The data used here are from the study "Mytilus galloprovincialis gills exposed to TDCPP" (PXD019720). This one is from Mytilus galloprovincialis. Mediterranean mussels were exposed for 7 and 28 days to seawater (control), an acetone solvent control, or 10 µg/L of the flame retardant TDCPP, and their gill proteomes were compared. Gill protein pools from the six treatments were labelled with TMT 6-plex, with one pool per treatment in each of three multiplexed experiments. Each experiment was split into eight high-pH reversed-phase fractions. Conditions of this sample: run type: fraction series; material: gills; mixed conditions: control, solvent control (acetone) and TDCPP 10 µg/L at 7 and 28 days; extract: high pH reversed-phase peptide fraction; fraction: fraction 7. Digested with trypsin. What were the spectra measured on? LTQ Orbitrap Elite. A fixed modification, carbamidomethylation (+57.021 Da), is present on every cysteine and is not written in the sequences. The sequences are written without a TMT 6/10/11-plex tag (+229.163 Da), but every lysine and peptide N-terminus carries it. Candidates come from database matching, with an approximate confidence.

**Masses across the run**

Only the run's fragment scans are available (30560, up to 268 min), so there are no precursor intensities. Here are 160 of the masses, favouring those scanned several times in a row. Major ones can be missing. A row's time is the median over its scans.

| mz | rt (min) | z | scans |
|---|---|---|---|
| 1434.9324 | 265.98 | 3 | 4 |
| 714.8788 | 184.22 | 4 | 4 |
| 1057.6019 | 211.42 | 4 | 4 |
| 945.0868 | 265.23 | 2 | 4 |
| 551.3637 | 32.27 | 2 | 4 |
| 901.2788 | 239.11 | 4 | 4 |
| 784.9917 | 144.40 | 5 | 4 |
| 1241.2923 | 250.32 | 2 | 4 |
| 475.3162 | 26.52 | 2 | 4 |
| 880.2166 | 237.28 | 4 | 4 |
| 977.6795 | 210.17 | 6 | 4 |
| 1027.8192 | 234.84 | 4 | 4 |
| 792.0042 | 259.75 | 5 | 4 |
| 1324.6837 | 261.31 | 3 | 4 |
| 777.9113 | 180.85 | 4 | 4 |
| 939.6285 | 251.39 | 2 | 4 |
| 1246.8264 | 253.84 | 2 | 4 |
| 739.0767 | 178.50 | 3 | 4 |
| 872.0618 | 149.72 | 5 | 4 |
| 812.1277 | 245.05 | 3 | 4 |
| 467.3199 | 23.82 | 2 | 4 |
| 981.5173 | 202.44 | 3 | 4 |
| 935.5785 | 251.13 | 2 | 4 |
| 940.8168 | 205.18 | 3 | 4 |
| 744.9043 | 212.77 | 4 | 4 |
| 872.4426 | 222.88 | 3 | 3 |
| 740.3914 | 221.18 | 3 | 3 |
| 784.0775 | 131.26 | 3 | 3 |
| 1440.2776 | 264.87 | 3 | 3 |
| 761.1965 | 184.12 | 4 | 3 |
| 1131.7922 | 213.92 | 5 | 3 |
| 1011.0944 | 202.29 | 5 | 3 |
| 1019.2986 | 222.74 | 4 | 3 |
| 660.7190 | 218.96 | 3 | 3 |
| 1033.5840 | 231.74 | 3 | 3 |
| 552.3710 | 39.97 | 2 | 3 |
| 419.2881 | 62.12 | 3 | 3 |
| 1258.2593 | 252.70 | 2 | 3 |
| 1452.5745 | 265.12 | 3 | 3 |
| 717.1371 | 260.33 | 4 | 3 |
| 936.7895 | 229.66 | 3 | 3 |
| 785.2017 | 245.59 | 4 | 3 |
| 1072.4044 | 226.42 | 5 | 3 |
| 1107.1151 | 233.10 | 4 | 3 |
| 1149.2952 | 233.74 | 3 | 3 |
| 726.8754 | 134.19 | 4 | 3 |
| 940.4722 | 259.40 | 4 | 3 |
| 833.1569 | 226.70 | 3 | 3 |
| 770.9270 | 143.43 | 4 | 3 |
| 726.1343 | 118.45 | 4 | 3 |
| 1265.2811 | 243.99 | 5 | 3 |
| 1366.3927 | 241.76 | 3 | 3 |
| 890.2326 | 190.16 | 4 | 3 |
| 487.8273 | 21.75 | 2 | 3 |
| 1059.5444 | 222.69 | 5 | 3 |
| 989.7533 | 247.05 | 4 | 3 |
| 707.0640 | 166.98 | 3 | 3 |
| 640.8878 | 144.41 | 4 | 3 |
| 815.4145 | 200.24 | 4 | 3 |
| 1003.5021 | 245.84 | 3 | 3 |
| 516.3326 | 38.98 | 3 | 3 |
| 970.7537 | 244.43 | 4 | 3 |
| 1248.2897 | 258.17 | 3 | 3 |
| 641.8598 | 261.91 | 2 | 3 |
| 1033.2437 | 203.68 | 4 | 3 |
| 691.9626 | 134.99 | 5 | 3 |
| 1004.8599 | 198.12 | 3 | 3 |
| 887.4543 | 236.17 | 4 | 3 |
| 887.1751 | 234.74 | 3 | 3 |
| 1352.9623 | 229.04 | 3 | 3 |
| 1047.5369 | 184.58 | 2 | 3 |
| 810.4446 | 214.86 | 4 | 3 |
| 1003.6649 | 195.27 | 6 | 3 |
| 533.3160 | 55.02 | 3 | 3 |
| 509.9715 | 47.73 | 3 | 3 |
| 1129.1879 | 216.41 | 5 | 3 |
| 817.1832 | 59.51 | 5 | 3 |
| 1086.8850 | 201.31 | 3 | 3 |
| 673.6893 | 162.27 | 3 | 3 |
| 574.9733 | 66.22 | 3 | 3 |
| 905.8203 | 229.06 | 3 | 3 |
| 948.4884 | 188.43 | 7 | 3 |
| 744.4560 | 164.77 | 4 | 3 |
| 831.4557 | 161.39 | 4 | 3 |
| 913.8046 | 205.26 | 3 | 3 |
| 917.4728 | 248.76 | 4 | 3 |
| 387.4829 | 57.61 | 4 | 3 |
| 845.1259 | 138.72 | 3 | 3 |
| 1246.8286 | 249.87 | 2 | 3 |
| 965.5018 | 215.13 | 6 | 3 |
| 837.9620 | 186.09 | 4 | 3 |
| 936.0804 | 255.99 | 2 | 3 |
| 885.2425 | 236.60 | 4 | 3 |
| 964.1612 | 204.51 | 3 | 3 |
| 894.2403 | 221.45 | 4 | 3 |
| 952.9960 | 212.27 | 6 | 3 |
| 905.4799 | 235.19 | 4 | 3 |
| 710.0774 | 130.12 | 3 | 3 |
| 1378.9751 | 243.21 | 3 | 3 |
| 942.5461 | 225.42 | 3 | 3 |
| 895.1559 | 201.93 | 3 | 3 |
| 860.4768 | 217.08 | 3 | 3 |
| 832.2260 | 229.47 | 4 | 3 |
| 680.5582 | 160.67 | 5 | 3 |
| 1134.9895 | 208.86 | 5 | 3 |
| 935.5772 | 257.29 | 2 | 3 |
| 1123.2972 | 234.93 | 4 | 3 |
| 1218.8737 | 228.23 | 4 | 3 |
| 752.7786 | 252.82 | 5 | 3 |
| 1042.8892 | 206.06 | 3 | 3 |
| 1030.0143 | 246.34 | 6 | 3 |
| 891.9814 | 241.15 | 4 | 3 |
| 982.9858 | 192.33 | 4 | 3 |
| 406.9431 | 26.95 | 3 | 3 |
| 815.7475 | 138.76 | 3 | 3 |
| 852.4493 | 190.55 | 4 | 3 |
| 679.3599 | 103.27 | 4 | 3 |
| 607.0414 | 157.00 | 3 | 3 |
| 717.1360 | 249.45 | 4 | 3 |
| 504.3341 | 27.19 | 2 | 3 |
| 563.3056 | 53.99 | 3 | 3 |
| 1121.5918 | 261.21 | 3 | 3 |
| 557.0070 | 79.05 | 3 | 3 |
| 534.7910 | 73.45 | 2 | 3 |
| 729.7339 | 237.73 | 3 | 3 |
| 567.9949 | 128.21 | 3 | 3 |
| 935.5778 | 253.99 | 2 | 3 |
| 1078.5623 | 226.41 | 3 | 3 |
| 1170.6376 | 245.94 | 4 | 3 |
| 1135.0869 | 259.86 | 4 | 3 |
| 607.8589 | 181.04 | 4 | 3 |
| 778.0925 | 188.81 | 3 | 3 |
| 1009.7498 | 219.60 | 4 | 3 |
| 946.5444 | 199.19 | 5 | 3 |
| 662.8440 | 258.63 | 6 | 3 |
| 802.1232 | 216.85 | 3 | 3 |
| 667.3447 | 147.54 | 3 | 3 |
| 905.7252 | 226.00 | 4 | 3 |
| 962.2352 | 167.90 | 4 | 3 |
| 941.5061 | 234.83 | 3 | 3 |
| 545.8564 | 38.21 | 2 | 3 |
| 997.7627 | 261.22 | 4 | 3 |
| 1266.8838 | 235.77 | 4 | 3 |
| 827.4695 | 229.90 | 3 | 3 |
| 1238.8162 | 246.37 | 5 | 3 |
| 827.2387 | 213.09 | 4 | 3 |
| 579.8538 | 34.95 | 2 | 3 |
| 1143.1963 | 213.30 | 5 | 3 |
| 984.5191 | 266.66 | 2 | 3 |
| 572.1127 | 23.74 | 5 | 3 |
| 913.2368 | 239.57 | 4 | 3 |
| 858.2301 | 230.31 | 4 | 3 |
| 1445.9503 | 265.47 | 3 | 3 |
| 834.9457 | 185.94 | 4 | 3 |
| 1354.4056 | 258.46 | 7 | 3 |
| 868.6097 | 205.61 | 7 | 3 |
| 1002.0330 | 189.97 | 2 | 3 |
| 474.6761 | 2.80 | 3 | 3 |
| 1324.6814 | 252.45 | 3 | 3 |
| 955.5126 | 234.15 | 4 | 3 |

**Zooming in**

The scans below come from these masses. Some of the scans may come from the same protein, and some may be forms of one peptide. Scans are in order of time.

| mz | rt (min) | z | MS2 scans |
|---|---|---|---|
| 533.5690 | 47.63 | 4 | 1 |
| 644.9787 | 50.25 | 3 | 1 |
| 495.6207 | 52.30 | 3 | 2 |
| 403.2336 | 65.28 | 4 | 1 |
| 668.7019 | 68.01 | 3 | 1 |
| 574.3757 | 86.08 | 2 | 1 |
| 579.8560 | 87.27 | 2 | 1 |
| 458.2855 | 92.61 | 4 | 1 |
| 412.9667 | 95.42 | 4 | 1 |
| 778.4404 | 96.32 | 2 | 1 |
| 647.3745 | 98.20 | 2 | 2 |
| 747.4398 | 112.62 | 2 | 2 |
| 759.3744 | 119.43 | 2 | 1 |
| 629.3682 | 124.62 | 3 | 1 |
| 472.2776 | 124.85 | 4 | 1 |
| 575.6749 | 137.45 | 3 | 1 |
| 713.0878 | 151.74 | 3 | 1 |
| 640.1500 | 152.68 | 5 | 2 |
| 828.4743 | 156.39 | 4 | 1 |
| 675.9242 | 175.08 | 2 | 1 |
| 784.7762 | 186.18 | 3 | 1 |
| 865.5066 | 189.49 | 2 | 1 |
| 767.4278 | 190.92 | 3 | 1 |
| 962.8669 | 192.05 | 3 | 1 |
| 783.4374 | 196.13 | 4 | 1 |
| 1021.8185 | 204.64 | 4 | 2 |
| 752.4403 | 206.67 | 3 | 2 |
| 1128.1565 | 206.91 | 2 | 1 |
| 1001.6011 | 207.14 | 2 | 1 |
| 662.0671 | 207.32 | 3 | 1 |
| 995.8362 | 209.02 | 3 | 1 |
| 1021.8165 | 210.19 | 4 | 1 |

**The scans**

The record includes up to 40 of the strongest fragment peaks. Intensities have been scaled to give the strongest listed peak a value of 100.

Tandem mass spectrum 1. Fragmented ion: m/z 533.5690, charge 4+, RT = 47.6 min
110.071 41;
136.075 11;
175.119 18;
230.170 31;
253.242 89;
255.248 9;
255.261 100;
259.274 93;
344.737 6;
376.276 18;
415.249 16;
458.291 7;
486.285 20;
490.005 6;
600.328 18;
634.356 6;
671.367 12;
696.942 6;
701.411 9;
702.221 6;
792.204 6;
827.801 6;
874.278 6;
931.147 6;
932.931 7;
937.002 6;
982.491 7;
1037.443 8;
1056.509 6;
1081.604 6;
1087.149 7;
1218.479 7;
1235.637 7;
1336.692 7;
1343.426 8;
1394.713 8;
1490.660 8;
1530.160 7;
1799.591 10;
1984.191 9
Shortlist:
* ANANANSLEKKQR (0.90)
Labelled peaks: 175.119: y1 | 415.249: b2 | 486.285: b3 | 600.328: b4 | 671.367: b5 | 458.291: a3 | 230.170: intact tag

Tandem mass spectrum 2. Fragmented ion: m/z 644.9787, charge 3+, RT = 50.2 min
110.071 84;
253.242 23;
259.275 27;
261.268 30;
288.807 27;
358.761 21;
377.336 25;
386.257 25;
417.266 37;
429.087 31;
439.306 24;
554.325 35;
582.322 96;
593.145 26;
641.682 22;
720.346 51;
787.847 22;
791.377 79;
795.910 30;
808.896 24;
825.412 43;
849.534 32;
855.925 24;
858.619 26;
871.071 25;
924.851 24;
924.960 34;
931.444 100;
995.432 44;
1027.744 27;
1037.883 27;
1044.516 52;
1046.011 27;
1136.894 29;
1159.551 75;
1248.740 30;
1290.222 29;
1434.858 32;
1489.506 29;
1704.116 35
Shortlist:
* SQHQDLGM[Oxidation]AGSCLQR (0.90)
Labelled peaks: 720.346: y6 | 791.377: y7 | 995.432: y9 | 582.322: b3 | 825.412: b5 | 931.444: y9-CH4SO | 1159.551: y11-CH4SO | 417.266: a2 | 554.325: a3 | 110.071: imm H

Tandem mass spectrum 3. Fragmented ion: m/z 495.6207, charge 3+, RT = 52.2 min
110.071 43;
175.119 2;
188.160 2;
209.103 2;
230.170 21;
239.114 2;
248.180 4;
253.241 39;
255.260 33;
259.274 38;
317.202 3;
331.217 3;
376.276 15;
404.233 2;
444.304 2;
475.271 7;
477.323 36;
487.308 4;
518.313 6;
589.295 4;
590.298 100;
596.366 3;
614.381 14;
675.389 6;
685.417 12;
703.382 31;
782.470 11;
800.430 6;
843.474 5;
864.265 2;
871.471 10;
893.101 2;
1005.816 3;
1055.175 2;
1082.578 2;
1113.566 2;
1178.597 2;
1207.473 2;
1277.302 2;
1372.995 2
Shortlist:
* SSADLPAHTK (0.99)
Labelled peaks: 376.276: y1 | 477.323: y2 | 614.381: y3 | 685.417: y4 | 782.470: y5 | 317.202: b1 | 404.233: b2 | 475.271: b3 | 590.298: b4 | 703.382: b5 | 800.430: b6 | 871.471: b7 | 596.366: y3-H2O | 675.389: a5 | 843.474: a7 | 209.103: int. AH | 239.114: int. HT | 110.071: imm H | 230.170: intact tag

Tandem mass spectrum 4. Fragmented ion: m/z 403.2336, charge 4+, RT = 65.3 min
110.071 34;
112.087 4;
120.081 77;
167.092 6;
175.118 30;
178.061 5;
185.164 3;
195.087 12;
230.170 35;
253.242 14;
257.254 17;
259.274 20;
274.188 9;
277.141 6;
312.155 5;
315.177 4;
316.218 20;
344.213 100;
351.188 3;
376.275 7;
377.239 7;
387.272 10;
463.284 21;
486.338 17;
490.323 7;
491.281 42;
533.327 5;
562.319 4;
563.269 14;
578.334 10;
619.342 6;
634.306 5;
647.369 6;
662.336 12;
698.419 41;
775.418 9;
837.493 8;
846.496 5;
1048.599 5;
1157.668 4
Shortlist:
* NFAGHRPDVLVR (0.99)
Labelled peaks: 175.118: y1 | 274.188: y2 | 387.272: y3 | 486.338: y4 | 698.419: y6 | 1048.599: y9 | 344.213: b1 | 491.281: b2 | 562.319: b3 | 619.342: b4 | 837.493: y7-NH3 | 316.218: a1 | 463.284: a2 | 167.092: int. GH-CO | 195.087: int. GH | 312.155: int. PDV | 351.188: int. GHR | 110.071: imm H | 112.087: imm R-NH3 | 120.081: imm F | 230.170: intact tag

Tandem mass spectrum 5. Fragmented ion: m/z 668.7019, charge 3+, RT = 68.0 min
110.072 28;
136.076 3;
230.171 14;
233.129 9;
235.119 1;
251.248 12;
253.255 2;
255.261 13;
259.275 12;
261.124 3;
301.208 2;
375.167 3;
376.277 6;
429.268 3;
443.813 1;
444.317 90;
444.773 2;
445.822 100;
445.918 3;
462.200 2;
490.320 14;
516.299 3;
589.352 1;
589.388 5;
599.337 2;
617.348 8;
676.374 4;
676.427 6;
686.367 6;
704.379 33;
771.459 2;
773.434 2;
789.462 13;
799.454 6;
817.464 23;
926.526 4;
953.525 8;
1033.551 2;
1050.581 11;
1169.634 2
Shortlist:
* AQSTSLHPYNSVNK (0.99)
Labelled peaks: 376.277: y1 | 490.320: y2 | 589.388: y3 | 676.427: y4 | 953.525: y6 | 1050.581: y7 | 301.208: b1 | 429.268: b2 | 516.299: b3 | 617.348: b4 | 704.379: b5 | 817.464: b6 | 773.434: y5-NH3 | 1169.634: y8-H2O | 599.337: b4-H2O | 686.367: b5-H2O | 799.454: b6-H2O | 589.352: a4 | 375.167: int. PYN | 462.200: int. PYNS | 110.072: imm H | 136.076: imm Y | 230.171: intact tag

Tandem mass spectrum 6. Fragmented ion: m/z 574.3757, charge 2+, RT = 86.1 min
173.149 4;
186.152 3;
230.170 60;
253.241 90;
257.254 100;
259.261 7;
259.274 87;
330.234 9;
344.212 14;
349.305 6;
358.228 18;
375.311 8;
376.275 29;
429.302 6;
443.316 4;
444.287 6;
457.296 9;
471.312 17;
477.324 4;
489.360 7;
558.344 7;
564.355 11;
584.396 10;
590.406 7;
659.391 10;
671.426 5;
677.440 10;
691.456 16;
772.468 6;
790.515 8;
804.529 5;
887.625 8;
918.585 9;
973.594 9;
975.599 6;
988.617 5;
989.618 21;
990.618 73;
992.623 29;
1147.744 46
Shortlist:
* AGLLSTK (0.75)
* another sequence or form (0.25)
Labelled peaks: 376.275: y1 | 477.324: y2 | 564.355: y3 | 677.440: y4 | 790.515: y5 | 358.228: b2 | 471.312: b3 | 584.396: b4 | 671.426: b5 | 772.468: b6 | 330.234: a2 | 443.316: a3 | 1147.744: prec | 230.170: intact tag

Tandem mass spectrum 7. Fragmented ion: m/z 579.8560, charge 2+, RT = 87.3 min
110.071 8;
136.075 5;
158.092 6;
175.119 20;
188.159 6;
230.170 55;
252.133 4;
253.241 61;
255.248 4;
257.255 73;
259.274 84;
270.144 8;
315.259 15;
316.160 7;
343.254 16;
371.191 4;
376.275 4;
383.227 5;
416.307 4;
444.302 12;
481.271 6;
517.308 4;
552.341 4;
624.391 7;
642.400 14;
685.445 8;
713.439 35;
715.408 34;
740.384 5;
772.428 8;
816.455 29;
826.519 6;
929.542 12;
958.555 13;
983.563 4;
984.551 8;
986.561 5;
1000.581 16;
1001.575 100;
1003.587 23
Shortlist:
* LTPTAISAR (0.99)
Labelled peaks: 175.119: y1 | 517.308: y5 | 715.408: y7 | 816.455: y8 | 343.254: b1 | 444.302: b2 | 642.400: b4 | 713.439: b5 | 826.519: b6 | 158.092: y1-NH3 | 316.160: y3-NH3 | 624.391: b4-H2O | 315.259: a1 | 416.307: a2 | 685.445: a5 | 252.133: int. PTA-H2O | 270.144: int. PTA | 371.191: int. TPTA | 383.227: int. PTAI | 230.170: intact tag

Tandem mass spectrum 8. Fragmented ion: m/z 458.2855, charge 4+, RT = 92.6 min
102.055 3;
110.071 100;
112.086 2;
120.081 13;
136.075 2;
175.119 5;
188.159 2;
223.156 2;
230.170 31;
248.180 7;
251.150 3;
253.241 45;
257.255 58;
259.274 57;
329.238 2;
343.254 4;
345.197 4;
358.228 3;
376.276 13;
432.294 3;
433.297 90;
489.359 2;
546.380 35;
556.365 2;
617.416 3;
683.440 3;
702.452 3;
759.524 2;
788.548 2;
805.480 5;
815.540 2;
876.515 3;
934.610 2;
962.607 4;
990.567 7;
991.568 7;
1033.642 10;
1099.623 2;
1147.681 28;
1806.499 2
Shortlist:
* DKLFANHLGK (0.99)
Labelled peaks: 376.276: y1 | 433.297: y2 | 546.380: y3 | 683.440: y4 | 345.197: b1 | 702.452: b2 | 815.540: b3 | 962.607: b4 | 1033.642: b5 | 1147.681: b6 | 934.610: a4 | 223.156: int. HL-CO | 251.150: int. HL | 110.071: imm H | 120.081: imm F | 230.170: intact tag

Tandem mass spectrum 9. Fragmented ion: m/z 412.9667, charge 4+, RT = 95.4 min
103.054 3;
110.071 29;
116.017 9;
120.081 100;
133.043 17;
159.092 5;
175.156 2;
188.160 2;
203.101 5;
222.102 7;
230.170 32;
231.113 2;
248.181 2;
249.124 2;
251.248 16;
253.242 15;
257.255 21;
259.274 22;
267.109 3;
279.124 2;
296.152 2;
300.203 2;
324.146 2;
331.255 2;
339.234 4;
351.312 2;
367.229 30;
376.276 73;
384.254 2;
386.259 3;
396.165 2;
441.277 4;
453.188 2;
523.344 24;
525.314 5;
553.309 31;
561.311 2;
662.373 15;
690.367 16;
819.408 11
Shortlist:
* HWHEFCFK (0.99)
Labelled peaks: 376.276: y1 | 523.344: y2 | 367.229: b1 | 553.309: b2 | 690.367: b3 | 819.408: b4 | 339.234: a1 | 525.314: a2 | 662.373: a3 | 267.109: int. HE | 296.152: int. WH-CO | 324.146: int. WH | 453.188: int. WHE | 110.071: imm H | 120.081: imm F | 133.043: imm C(cam) | 159.092: imm W | 230.170: intact tag

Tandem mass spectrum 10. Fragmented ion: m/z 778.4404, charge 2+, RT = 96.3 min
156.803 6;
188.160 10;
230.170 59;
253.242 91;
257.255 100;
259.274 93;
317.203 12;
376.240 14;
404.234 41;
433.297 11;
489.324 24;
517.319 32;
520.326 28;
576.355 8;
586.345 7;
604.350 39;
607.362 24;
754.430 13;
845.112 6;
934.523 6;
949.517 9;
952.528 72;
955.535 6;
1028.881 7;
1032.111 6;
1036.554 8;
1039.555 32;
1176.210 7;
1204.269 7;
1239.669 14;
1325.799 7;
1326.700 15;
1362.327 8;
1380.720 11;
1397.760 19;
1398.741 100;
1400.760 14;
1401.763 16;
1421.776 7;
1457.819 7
Shortlist:
* SSISPTFSSGK (0.99)
Labelled peaks: 433.297: y2 | 520.326: y3 | 607.362: y4 | 754.430: y5 | 952.528: y7 | 1039.555: y8 | 1239.669: y10 | 317.203: b1 | 404.234: b2 | 517.319: b3 | 604.350: b4 | 949.517: b7 | 1036.554: b8 | 934.523: y7-H2O | 586.345: b4-H2O | 376.240: a2 | 489.324: a3 | 576.355: a4 | 230.170: intact tag

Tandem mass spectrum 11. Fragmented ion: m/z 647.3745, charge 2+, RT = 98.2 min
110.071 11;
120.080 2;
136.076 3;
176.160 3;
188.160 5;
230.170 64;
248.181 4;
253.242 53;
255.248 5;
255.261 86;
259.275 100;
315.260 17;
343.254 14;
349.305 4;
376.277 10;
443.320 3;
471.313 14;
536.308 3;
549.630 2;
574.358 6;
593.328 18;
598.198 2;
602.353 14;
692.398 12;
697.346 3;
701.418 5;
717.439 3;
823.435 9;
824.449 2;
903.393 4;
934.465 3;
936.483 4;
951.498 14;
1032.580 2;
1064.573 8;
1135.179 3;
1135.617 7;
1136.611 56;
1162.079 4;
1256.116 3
Shortlist:
* IQMVGCK (0.99)
Labelled peaks: 376.277: y1 | 536.308: y2 | 593.328: y3 | 692.398: y4 | 823.435: y5 | 951.498: y6 | 343.254: b1 | 471.313: b2 | 602.353: b3 | 701.418: b4 | 934.465: y6-NH3 | 315.260: a1 | 443.320: a2 | 574.358: a3 | 230.170: intact tag

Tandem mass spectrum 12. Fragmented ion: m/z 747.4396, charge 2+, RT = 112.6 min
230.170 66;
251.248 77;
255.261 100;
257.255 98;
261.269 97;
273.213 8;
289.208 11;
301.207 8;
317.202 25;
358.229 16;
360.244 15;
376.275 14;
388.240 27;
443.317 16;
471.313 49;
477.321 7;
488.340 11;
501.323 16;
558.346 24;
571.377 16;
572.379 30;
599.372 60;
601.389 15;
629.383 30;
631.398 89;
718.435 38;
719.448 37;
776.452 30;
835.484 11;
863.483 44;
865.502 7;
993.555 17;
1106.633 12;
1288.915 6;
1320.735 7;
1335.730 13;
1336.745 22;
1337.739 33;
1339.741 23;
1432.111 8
Shortlist:
* SALGAFSPGTK (0.99)
Labelled peaks: 376.275: y1 | 477.321: y2 | 631.398: y4 | 718.435: y5 | 865.502: y6 | 993.555: y8 | 1106.633: y9 | 317.202: b1 | 388.240: b2 | 501.323: b3 | 558.346: b4 | 629.383: b5 | 776.452: b6 | 863.483: b7 | 289.208: a1 | 360.244: a2 | 601.389: a5 | 835.484: a7 | 230.170: intact tag

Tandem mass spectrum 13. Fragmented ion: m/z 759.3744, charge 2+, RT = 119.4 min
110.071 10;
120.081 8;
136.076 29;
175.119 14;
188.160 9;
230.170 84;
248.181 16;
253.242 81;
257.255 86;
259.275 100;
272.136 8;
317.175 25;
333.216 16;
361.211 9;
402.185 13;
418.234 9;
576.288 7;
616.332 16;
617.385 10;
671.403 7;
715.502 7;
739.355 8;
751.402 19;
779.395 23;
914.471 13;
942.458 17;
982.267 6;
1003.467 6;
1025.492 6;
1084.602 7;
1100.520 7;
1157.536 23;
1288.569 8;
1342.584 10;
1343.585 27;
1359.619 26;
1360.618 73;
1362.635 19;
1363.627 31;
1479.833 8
Shortlist: not identified

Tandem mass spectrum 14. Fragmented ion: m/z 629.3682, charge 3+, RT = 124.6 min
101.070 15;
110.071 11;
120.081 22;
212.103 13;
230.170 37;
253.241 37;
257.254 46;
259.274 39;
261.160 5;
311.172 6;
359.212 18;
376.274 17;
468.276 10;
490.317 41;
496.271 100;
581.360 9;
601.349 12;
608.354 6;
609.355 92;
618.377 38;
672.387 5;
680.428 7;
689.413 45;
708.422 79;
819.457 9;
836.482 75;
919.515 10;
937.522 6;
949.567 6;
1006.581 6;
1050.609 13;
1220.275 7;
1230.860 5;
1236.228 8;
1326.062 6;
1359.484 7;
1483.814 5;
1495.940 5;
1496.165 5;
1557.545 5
Shortlist:
* EHLVQTLFAQNK (0.99)
Labelled peaks: 376.274: y1 | 490.317: y2 | 618.377: y3 | 689.413: y4 | 949.567: y6 | 359.212: b1 | 496.271: b2 | 609.355: b3 | 708.422: b4 | 836.482: b5 | 937.522: b6 | 1050.609: b7 | 601.349: y3-NH3 | 672.387: y4-NH3 | 819.457: b5-NH3 | 919.515: b6-H2O | 468.276: a2 | 581.360: a3 | 680.428: a4 | 261.160: int. LF | 101.070: imm Q | 110.071: imm H | 120.081: imm F | 230.170: intact tag

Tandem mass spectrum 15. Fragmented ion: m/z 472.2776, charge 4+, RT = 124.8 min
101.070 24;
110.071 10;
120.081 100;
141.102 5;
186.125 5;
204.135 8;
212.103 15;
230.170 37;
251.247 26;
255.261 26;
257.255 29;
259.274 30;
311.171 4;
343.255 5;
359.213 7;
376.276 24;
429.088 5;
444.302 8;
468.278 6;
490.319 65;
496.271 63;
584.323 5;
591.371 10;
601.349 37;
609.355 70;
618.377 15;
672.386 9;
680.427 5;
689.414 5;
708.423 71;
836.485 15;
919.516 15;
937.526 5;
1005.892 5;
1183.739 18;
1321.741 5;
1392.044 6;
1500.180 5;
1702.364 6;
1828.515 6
Same neutral mass as scan 14, at another charge and at about the same time. Recurring here: that scan's b3, b4, b5, b6, y1, y2, y3 and y4.
Shortlist:
* EHLVQTLFAQNK (0.99)
Labelled peaks: 376.276: y1 | 490.319: y2 | 618.377: y3 | 689.414: y4 | 359.213: b1 | 496.271: b2 | 609.355: b3 | 708.423: b4 | 836.485: b5 | 937.526: b6 | 601.349: y3-NH3 | 672.386: y4-NH3 | 919.516: b6-H2O | 468.278: a2 | 680.427: a4 | 101.070: imm Q | 110.071: imm H | 120.081: imm F | 230.170: intact tag

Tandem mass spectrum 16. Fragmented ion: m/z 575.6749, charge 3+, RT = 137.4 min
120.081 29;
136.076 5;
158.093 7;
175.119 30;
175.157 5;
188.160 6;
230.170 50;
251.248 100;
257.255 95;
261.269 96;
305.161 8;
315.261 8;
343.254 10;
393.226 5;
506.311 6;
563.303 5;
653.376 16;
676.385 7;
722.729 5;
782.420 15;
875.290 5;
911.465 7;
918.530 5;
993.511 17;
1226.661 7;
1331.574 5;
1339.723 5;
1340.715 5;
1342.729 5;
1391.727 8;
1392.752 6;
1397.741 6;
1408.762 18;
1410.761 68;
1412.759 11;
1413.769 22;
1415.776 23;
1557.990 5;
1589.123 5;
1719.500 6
Shortlist:
* LNKEEFLAFR (0.99)
Labelled peaks: 175.119: y1 | 393.226: y3 | 506.311: y4 | 653.376: y5 | 782.420: y6 | 911.465: y7 | 343.254: b1 | 158.093: y1-NH3 | 305.161: y2-NH3 | 315.261: a1 | 120.081: imm F | 230.170: intact tag

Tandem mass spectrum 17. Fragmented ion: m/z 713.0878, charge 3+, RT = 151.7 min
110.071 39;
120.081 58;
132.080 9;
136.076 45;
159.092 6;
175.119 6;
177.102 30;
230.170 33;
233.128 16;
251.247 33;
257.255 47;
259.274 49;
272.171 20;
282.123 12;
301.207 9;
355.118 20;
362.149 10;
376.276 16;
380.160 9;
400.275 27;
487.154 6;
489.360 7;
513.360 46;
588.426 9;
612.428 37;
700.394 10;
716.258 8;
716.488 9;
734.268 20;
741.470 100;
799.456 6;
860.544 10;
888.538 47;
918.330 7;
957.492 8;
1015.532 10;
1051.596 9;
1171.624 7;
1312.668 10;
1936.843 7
Shortlist:
* GNLWVTDVGLHQVIK (0.90)
Labelled peaks: 376.276: y1 | 489.360: y2 | 588.426: y3 | 716.488: y4 | 700.394: b4 | 799.456: b5 | 1015.532: b7 | 1171.624: b9 | 110.071: imm H | 159.092: imm W | 230.170: intact tag

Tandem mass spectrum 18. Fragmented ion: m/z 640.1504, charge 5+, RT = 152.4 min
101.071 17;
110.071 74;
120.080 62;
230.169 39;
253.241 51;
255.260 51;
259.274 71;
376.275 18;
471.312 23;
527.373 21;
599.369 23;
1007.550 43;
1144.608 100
Shortlist:
* LQQFFNHHMFILEQEEYKK (0.90)
Labelled peaks: 376.275: y1 | 471.312: b2 | 599.369: b3 | 1007.550: b6 | 1144.608: b7 | 101.071: imm Q | 110.071: imm H | 120.080: imm F | 230.169: intact tag

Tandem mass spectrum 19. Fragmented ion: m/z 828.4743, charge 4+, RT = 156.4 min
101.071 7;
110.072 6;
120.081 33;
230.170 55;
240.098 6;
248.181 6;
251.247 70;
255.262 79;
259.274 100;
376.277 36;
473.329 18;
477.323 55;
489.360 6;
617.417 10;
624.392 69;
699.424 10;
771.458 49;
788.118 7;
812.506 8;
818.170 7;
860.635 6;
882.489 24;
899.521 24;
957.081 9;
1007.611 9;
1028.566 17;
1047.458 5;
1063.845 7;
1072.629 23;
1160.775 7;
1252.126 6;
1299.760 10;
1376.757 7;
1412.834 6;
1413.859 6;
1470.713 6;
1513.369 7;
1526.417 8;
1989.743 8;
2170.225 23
Shortlist:
* IKEQKPGQLSDEEIEQFFTK (0.90)
Labelled peaks: 376.277: y1 | 477.323: y2 | 624.392: y3 | 771.458: y4 | 899.521: y5 | 1028.566: y6 | 2170.225: b13 | 882.489: y5-NH3 | 101.071: imm Q | 120.081: imm F | 230.170: intact tag

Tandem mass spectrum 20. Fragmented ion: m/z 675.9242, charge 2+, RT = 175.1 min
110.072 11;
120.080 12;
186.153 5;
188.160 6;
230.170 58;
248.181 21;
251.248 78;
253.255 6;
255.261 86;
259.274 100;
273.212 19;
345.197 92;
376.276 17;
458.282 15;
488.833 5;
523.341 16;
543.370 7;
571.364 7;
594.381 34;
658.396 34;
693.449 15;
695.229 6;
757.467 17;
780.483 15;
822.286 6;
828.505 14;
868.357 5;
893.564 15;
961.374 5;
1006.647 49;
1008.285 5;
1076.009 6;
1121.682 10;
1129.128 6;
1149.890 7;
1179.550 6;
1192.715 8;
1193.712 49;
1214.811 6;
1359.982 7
Shortlist:
* N[Deamidated]LLSVAFK (0.99)
Labelled peaks: 376.276: y1 | 523.341: y2 | 594.381: y3 | 693.449: y4 | 780.483: y5 | 893.564: y6 | 1006.647: y7 | 345.197: b1 | 458.282: b2 | 571.364: b3 | 658.396: b4 | 757.467: b5 | 828.505: b6 | 543.370: a3 | 120.080: imm F | 230.170: intact tag

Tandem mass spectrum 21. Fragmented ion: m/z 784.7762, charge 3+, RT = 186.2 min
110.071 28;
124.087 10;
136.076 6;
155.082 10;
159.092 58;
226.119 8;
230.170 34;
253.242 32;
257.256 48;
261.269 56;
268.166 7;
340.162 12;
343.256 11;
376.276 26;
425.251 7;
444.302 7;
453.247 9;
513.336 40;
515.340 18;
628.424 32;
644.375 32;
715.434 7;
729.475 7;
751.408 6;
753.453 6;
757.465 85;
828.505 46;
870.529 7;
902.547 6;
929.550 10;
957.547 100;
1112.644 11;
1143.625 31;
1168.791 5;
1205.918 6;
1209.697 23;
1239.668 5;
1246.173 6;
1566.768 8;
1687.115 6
Shortlist:
* LTAIEAEWPGANILMHK (0.99)
Labelled peaks: 376.276: y1 | 513.336: y2 | 644.375: y3 | 1112.644: y8 | 1209.697: y9 | 343.256: b1 | 444.302: b2 | 515.340: b3 | 628.424: b4 | 757.465: b5 | 828.505: b6 | 957.547: b7 | 1143.625: b8 | 729.475: a5 | 929.550: a7 | 155.082: int. PG | 226.119: int. PGA | 340.162: int. PGAN | 453.247: int. PGANI | 110.071: imm H | 159.092: imm W | 230.170: intact tag

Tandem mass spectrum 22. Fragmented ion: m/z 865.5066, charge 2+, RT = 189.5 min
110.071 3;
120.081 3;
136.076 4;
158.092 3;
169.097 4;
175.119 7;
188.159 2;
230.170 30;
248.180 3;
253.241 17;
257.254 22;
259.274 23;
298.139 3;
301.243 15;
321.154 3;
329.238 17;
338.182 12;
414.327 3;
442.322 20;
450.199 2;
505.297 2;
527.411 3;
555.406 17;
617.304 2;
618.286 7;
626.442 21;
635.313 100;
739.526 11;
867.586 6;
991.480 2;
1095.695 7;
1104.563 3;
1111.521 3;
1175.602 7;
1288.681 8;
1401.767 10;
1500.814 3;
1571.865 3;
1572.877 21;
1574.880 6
Shortlist:
* VLLALQLDPAEYR (0.99)
Labelled peaks: 175.119: y1 | 338.182: y2 | 635.313: y5 | 991.480: y8 | 1104.563: y9 | 1175.602: y10 | 1288.681: y11 | 1401.767: y12 | 329.238: b1 | 442.322: b2 | 555.406: b3 | 626.442: b4 | 739.526: b5 | 867.586: b6 | 1095.695: b8 | 158.092: y1-NH3 | 321.154: y2-NH3 | 450.199: y3-NH3 | 617.304: y5-H2O | 618.286: y5-NH3 | 301.243: a1 | 414.327: a2 | 527.411: a3 | 169.097: int. PA | 298.139: int. PAE | 136.076: imm Y | 230.170: intact tag

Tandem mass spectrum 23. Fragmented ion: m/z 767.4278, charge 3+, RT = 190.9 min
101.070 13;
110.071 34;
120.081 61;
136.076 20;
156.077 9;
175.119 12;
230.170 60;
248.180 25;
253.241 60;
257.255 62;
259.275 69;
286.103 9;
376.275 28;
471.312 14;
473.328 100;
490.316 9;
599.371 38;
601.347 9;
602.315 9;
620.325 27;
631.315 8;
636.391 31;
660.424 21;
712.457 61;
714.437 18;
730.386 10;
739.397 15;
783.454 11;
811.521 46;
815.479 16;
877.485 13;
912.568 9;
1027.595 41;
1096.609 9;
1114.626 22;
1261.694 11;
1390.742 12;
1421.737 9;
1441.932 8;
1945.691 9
Shortlist:
* IQQIVTDSFGAQFYPK (0.99)
Labelled peaks: 376.275: y1 | 473.328: y2 | 636.391: y3 | 783.454: y4 | 471.312: b2 | 599.371: b3 | 712.457: b4 | 811.521: b5 | 912.568: b6 | 1027.595: b7 | 1114.626: b8 | 1261.694: b9 | 1096.609: b8-H2O | 101.070: imm Q | 120.081: imm F | 136.076: imm Y | 230.170: intact tag

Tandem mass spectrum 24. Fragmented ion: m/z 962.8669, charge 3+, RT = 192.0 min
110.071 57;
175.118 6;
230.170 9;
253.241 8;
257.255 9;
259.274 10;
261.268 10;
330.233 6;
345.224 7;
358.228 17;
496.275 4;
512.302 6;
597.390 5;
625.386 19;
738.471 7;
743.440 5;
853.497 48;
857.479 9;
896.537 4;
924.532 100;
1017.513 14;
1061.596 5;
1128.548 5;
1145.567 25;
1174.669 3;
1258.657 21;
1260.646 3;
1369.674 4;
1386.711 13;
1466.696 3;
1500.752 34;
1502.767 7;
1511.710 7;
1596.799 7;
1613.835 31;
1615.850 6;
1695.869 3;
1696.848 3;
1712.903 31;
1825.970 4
Shortlist:
* QPGLIDAHLVLNQLQCNGVLEGIR (0.99)
Labelled peaks: 175.118: y1 | 345.224: y3 | 743.440: y7 | 857.479: y8 | 1017.513: y9 | 1145.567: y10 | 1258.657: y11 | 1386.711: y12 | 1500.752: y13 | 1613.835: y14 | 1712.903: y15 | 358.228: b1 | 512.302: b3 | 625.386: b4 | 738.471: b5 | 853.497: b6 | 924.532: b7 | 1061.596: b8 | 1174.669: b9 | 1128.548: y10-NH3 | 1369.674: y12-NH3 | 1596.799: y14-NH3 | 1695.869: y15-NH3 | 330.233: a1 | 597.390: a4 | 896.537: a7 | 496.275: int. PGLID | 110.071: imm H | 230.170: intact tag

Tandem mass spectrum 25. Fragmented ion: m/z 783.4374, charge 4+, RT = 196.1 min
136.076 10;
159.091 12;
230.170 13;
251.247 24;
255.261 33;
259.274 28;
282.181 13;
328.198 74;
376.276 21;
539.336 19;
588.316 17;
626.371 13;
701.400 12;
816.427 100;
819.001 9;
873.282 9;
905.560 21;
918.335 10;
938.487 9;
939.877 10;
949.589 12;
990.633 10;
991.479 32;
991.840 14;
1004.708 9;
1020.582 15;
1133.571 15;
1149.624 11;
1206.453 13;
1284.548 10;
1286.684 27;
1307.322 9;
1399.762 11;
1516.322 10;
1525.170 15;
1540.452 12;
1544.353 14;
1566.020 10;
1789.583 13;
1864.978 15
Shortlist:
* SGDVIDHVVWPALLLHEDGPVLYK (0.90)
Labelled peaks: 376.276: y1 | 539.336: y2 | 905.560: y6 | 1020.582: y7 | 1149.624: y8 | 1286.684: y9 | 1399.762: y10 | 588.316: b4 | 701.400: b5 | 816.427: b6 | 282.181: int. PAL | 136.076: imm Y | 159.091: imm W | 230.170: intact tag

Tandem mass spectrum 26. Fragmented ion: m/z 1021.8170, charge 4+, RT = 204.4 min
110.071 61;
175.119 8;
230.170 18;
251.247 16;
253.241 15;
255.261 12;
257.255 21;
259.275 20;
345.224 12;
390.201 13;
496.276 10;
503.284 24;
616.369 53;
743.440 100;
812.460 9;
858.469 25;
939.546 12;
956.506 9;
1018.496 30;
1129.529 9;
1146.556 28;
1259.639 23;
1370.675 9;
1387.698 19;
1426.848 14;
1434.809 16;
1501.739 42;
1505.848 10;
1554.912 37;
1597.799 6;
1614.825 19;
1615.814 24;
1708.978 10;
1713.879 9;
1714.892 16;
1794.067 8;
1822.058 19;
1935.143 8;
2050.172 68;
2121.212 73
Relative to scan 24, this peptide measures about 1197.66 Da heavier. The peaks in common include scan 24's y1, y3 and y7.
Shortlist:
* CIIPNELKQPGLIDAHLVLNQLQCN[Deamidated]GVLEGIR (0.99)
Labelled peaks: 175.119: y1 | 345.224: y3 | 743.440: y7 | 858.469: y8 | 1018.496: y9 | 1146.556: y10 | 1259.639: y11 | 1387.698: y12 | 1501.739: y13 | 1614.825: y14 | 1713.879: y15 | 390.201: b1 | 503.284: b2 | 616.369: b3 | 956.506: b6 | 1426.848: b8 | 1554.912: b9 | 1708.978: b11 | 1822.058: b12 | 1935.143: b13 | 2050.172: b14 | 2121.212: b15 | 1129.529: y10-NH3 | 1370.675: y12-NH3 | 1597.799: y14-NH3 | 1794.067: a12 | 496.276: int. PGLID | 939.546: int. PNELKQ | 110.071: imm H | 230.170: intact tag | 1714.892: y15 M+1

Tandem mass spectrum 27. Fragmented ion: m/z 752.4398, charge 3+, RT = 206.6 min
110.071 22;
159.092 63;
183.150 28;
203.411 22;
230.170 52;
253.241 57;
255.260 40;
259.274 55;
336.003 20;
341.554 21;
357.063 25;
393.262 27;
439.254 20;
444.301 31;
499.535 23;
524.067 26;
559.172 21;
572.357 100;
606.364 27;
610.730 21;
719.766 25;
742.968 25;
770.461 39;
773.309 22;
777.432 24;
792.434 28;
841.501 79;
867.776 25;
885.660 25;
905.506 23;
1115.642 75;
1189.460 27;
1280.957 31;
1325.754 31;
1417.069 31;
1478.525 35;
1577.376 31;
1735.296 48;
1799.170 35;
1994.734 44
Shortlist:
* TLQPTAWIPLIDATEK (0.99)
Labelled peaks: 606.364: y3 | 792.434: y5 | 905.506: y6 | 1115.642: y8 | 444.301: b2 | 572.357: b3 | 770.461: b5 | 841.501: b6 | 439.254: int. PLID | 159.092: imm W | 230.170: intact tag

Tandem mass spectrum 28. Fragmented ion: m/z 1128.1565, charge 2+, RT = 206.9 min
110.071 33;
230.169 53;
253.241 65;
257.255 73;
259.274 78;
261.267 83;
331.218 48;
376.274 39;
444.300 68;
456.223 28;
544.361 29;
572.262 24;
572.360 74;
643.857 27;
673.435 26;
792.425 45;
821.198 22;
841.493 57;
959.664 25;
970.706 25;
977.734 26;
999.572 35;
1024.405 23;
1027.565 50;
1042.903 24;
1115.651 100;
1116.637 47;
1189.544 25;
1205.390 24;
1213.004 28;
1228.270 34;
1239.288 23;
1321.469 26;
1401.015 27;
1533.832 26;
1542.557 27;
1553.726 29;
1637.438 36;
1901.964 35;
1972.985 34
Same neutral mass as scan 27, in a different charge state and at about the same time. Recurring here: that scan's b2, b3, b6, y5 and y8.
Shortlist:
* TLQPTAWIPLIDATEK (0.99)
Labelled peaks: 376.274: y1 | 792.425: y5 | 1115.651: y8 | 331.218: b1 | 444.300: b2 | 572.360: b3 | 841.493: b6 | 1027.565: b7 | 544.361: a3 | 999.572: a7 | 456.223: int. PTAW | 230.169: intact tag

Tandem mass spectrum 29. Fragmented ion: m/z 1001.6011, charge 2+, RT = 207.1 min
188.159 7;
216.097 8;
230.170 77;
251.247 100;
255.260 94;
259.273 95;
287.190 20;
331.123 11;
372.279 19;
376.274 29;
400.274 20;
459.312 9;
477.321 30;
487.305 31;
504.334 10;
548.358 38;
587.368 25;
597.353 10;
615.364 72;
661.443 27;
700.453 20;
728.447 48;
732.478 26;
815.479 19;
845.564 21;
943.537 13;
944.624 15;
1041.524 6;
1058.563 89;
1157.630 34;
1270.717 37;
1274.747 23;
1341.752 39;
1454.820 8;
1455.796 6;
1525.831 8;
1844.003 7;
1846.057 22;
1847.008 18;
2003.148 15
Shortlist:
* GLSQISQDVLALATK (0.99)
Labelled peaks: 376.274: y1 | 477.321: y2 | 548.358: y3 | 661.443: y4 | 732.478: y5 | 845.564: y6 | 944.624: y7 | 1274.747: y10 | 287.190: b1 | 400.274: b2 | 487.305: b3 | 615.364: b4 | 728.447: b5 | 815.479: b6 | 943.537: b7 | 1058.563: b8 | 1157.630: b9 | 1270.717: b10 | 1341.752: b11 | 597.353: b4-H2O | 372.279: a2 | 459.312: a3 | 587.368: a4 | 700.453: a5 | 216.097: int. SQ | 331.123: int. SQD | 230.170: intact tag

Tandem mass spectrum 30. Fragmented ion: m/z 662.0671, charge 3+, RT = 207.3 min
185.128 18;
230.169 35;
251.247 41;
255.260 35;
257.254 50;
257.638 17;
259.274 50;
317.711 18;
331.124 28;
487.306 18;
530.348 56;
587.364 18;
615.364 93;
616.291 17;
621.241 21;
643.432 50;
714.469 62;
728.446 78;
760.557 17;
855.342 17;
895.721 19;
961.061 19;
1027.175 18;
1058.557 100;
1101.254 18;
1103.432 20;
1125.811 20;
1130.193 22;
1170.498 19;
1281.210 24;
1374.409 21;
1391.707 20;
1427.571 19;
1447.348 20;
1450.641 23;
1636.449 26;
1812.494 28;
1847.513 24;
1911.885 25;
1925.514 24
Relative to scan 29, this peptide measures about 18.01 Da lighter. Shared peaks include that scan's b3, b4, b5 and b8. Shifted by that mass: that scan's y3 to 530.348, y4 to 643.432, y5 to 714.469.
Shortlist:
* GLSQISQDVLALAT[Dehydrated]K (0.90)
Labelled peaks: 530.348: y3 | 643.432: y4 | 714.469: y5 | 487.306: b3 | 615.364: b4 | 728.446: b5 | 1058.557: b8 | 331.124: int. SQD | 230.169: intact tag

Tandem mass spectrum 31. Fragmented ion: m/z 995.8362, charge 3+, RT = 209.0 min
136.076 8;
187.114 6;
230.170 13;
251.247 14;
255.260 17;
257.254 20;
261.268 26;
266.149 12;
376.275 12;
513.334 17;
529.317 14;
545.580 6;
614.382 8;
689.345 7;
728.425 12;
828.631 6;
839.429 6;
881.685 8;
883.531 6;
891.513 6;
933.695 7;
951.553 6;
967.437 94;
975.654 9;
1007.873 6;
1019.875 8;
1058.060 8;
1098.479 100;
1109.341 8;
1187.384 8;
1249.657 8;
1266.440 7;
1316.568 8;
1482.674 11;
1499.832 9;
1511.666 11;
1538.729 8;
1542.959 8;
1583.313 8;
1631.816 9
Shortlist:
* IADCYDMPVSEILFCTLNTHK (0.90)
Labelled peaks: 376.275: y1 | 513.334: y2 | 614.382: y3 | 728.425: y4 | 1249.657: y8 | 529.317: b3 | 689.345: b4 | 967.437: b6 | 1098.479: b7 | 136.076: imm Y | 230.170: intact tag

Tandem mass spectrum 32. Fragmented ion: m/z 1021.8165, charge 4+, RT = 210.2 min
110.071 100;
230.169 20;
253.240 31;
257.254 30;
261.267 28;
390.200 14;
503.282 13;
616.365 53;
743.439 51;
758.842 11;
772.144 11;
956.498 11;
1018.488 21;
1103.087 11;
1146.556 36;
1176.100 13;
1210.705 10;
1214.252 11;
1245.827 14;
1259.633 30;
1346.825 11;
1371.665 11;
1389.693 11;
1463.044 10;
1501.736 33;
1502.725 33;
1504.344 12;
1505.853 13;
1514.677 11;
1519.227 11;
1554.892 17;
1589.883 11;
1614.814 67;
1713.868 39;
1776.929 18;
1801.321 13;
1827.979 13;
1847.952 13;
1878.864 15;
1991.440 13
Same precursor as scan 26, but 6 min later. Recurring here: scan 26's b9, y7, y9, y10, y11, y13, y14 and y15.
Shortlist:
* CIIPNELKQPGLIDAHLVLNQLQCN[Deamidated]GVLEGIR (0.90)
Labelled peaks: 743.439: y7 | 1018.488: y9 | 1146.556: y10 | 1259.633: y11 | 1501.736: y13 | 1614.814: y14 | 1713.868: y15 | 390.200: b1 | 503.282: b2 | 616.365: b3 | 956.498: b6 | 1554.892: b9 | 110.071: imm H | 230.169: intact tag

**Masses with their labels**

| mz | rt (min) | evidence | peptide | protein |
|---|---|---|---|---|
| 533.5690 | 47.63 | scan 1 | ANANANSLEKKQR | MHC |
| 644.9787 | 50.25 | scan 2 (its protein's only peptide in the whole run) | SQHQDLGM[Oxidation]AGSCLQR | Collagen, type IV, alpha (A0A8B6CLB1) (rests on one peptide) |
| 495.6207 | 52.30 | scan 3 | SSADLPAHTK | Acetyltransferase component of pyruvate dehydrogenase complex (A0A8B6D7A5) |
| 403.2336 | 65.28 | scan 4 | NFAGHRPDVLVR | Uncharacterized protein (A0A8B6DQ74) |
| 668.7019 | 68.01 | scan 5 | AQSTSLHPYNSVNK | Uncharacterized protein (A0A8B6DQ74) |
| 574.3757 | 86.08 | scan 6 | AGLLSTK (uncertain) | 14-3-3 protein epsilon (A0A8B6GKK5), if the peptide is right |
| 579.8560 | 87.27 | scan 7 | LTPTAISAR | Hemicentin (A0A8B6H3R2) |
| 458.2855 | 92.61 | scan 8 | DKLFANHLGK | MHC |
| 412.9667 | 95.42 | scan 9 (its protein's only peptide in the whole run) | HWHEFCFK | Uncharacterized protein (A0A8B6FV73) (rests on one peptide) |
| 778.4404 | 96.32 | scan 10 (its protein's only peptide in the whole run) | SSISPTFSSGK | Uncharacterized protein (A0A8B6HRK5) (rests on one peptide) |
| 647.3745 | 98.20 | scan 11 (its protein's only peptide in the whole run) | IQMVGCK | Uncharacterized protein (A0A8B6FGW0) (rests on one peptide) |
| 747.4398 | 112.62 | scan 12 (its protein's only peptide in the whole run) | SALGAFSPGTK | Uncharacterized protein (A0A8B6EUN1) (rests on one peptide) |
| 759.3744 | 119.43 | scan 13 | unknown | - |
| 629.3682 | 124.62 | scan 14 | EHLVQTLFAQNK | MHC |
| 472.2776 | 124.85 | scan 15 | EHLVQTLFAQNK | MHC |
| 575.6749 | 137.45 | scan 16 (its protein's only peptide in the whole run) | LNKEEFLAFR | 45 kDa calcium-binding protein (A0A8B6DSQ5) (rests on one peptide) |
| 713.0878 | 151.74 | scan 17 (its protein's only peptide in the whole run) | GNLWVTDVGLHQVIK | peptidylamidoglycolate lyase (A0A8B6CPQ9) (rests on one peptide) |
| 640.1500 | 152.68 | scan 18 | LQQFFNHHMFILEQEEYKK | MHC |
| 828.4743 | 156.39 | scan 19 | IKEQKPGQLSDEEIEQFFTK | Uncharacterized protein (A0A8B6E9W8) |
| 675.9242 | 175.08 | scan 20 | N[Deamidated]LLSVAFK | 14-3-3 protein epsilon (A0A8B6GKK5) |
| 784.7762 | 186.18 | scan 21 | LTAIEAEWPGANILMHK | Uncharacterized protein (A0A8B6E9W8) |
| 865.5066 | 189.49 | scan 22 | VLLALQLDPAEYR | MHC |
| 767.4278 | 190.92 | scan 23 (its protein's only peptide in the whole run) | IQQIVTDSFGAQFYPK | ATP-dependent DNA helicase 2 subunit 2 (A0A8B6GM94) (rests on one peptide) |
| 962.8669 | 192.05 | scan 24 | QPGLIDAHLVLNQLQCNGVLEGIR | MHC |
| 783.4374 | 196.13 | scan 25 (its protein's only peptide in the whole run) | SGDVIDHVVWPALLLHEDGPVLYK | Mitochondria-eating protein (A0A8B6CLB4) (rests on one peptide) |
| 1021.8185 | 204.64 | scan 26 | CIIPNELKQPGLIDAHLVLNQLQCN[Deamidated]GVLEGIR | MHC |
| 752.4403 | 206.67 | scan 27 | TLQPTAWIPLIDATEK | Uncharacterized protein (A0A8B6E9W8) |
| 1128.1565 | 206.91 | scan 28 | TLQPTAWIPLIDATEK | Uncharacterized protein (A0A8B6E9W8) |
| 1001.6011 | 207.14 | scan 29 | GLSQISQDVLALATK | Acetyltransferase component of pyruvate dehydrogenase complex (A0A8B6D7A5) |
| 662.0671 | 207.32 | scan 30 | GLSQISQDVLALAT[Dehydrated]K | Acetyltransferase component of pyruvate dehydrogenase complex (A0A8B6D7A5) |
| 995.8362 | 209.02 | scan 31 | IADCYDMPVSEILFCTLNTHK | PDZ domain-containing protein GIPC (A0A8B6EDJ9) |
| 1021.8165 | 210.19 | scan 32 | CIIPNELKQPGLIDAHLVLNQLQCN[Deamidated]GVLEGIR | MHC |

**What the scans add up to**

- Scans 1, 8, 14, 15, 18, 22, 24, 26 and 32: 7 peptides of Myosin heavy chain (MHC, Q9U0S7). These scans cover residues 252-270, 317-326, 382-393, 437-468, 509-521 and 1199-1211 of its 1705 residues.
- Scans 3, 29 and 30: 2 peptides of Acetyltransferase component of pyruvate dehydrogenase complex (MGAL_10B087080, A0A8B6D7A5). These scans cover residues 60-69 and 386-400 of its 501 residues.
- Scans 4 and 5: 2 peptides of Uncharacterized protein (MGAL_10B021315, A0A8B6DQ74). These scans cover residues 53-64 and 185-198 of its 222 residues.
- Scans 19, 21, 27 and 28: 3 peptides of Uncharacterized protein (MGAL_10B063965, A0A8B6E9W8). These scans cover residues 26-45, 96-112 and 177-192 of its 373 residues.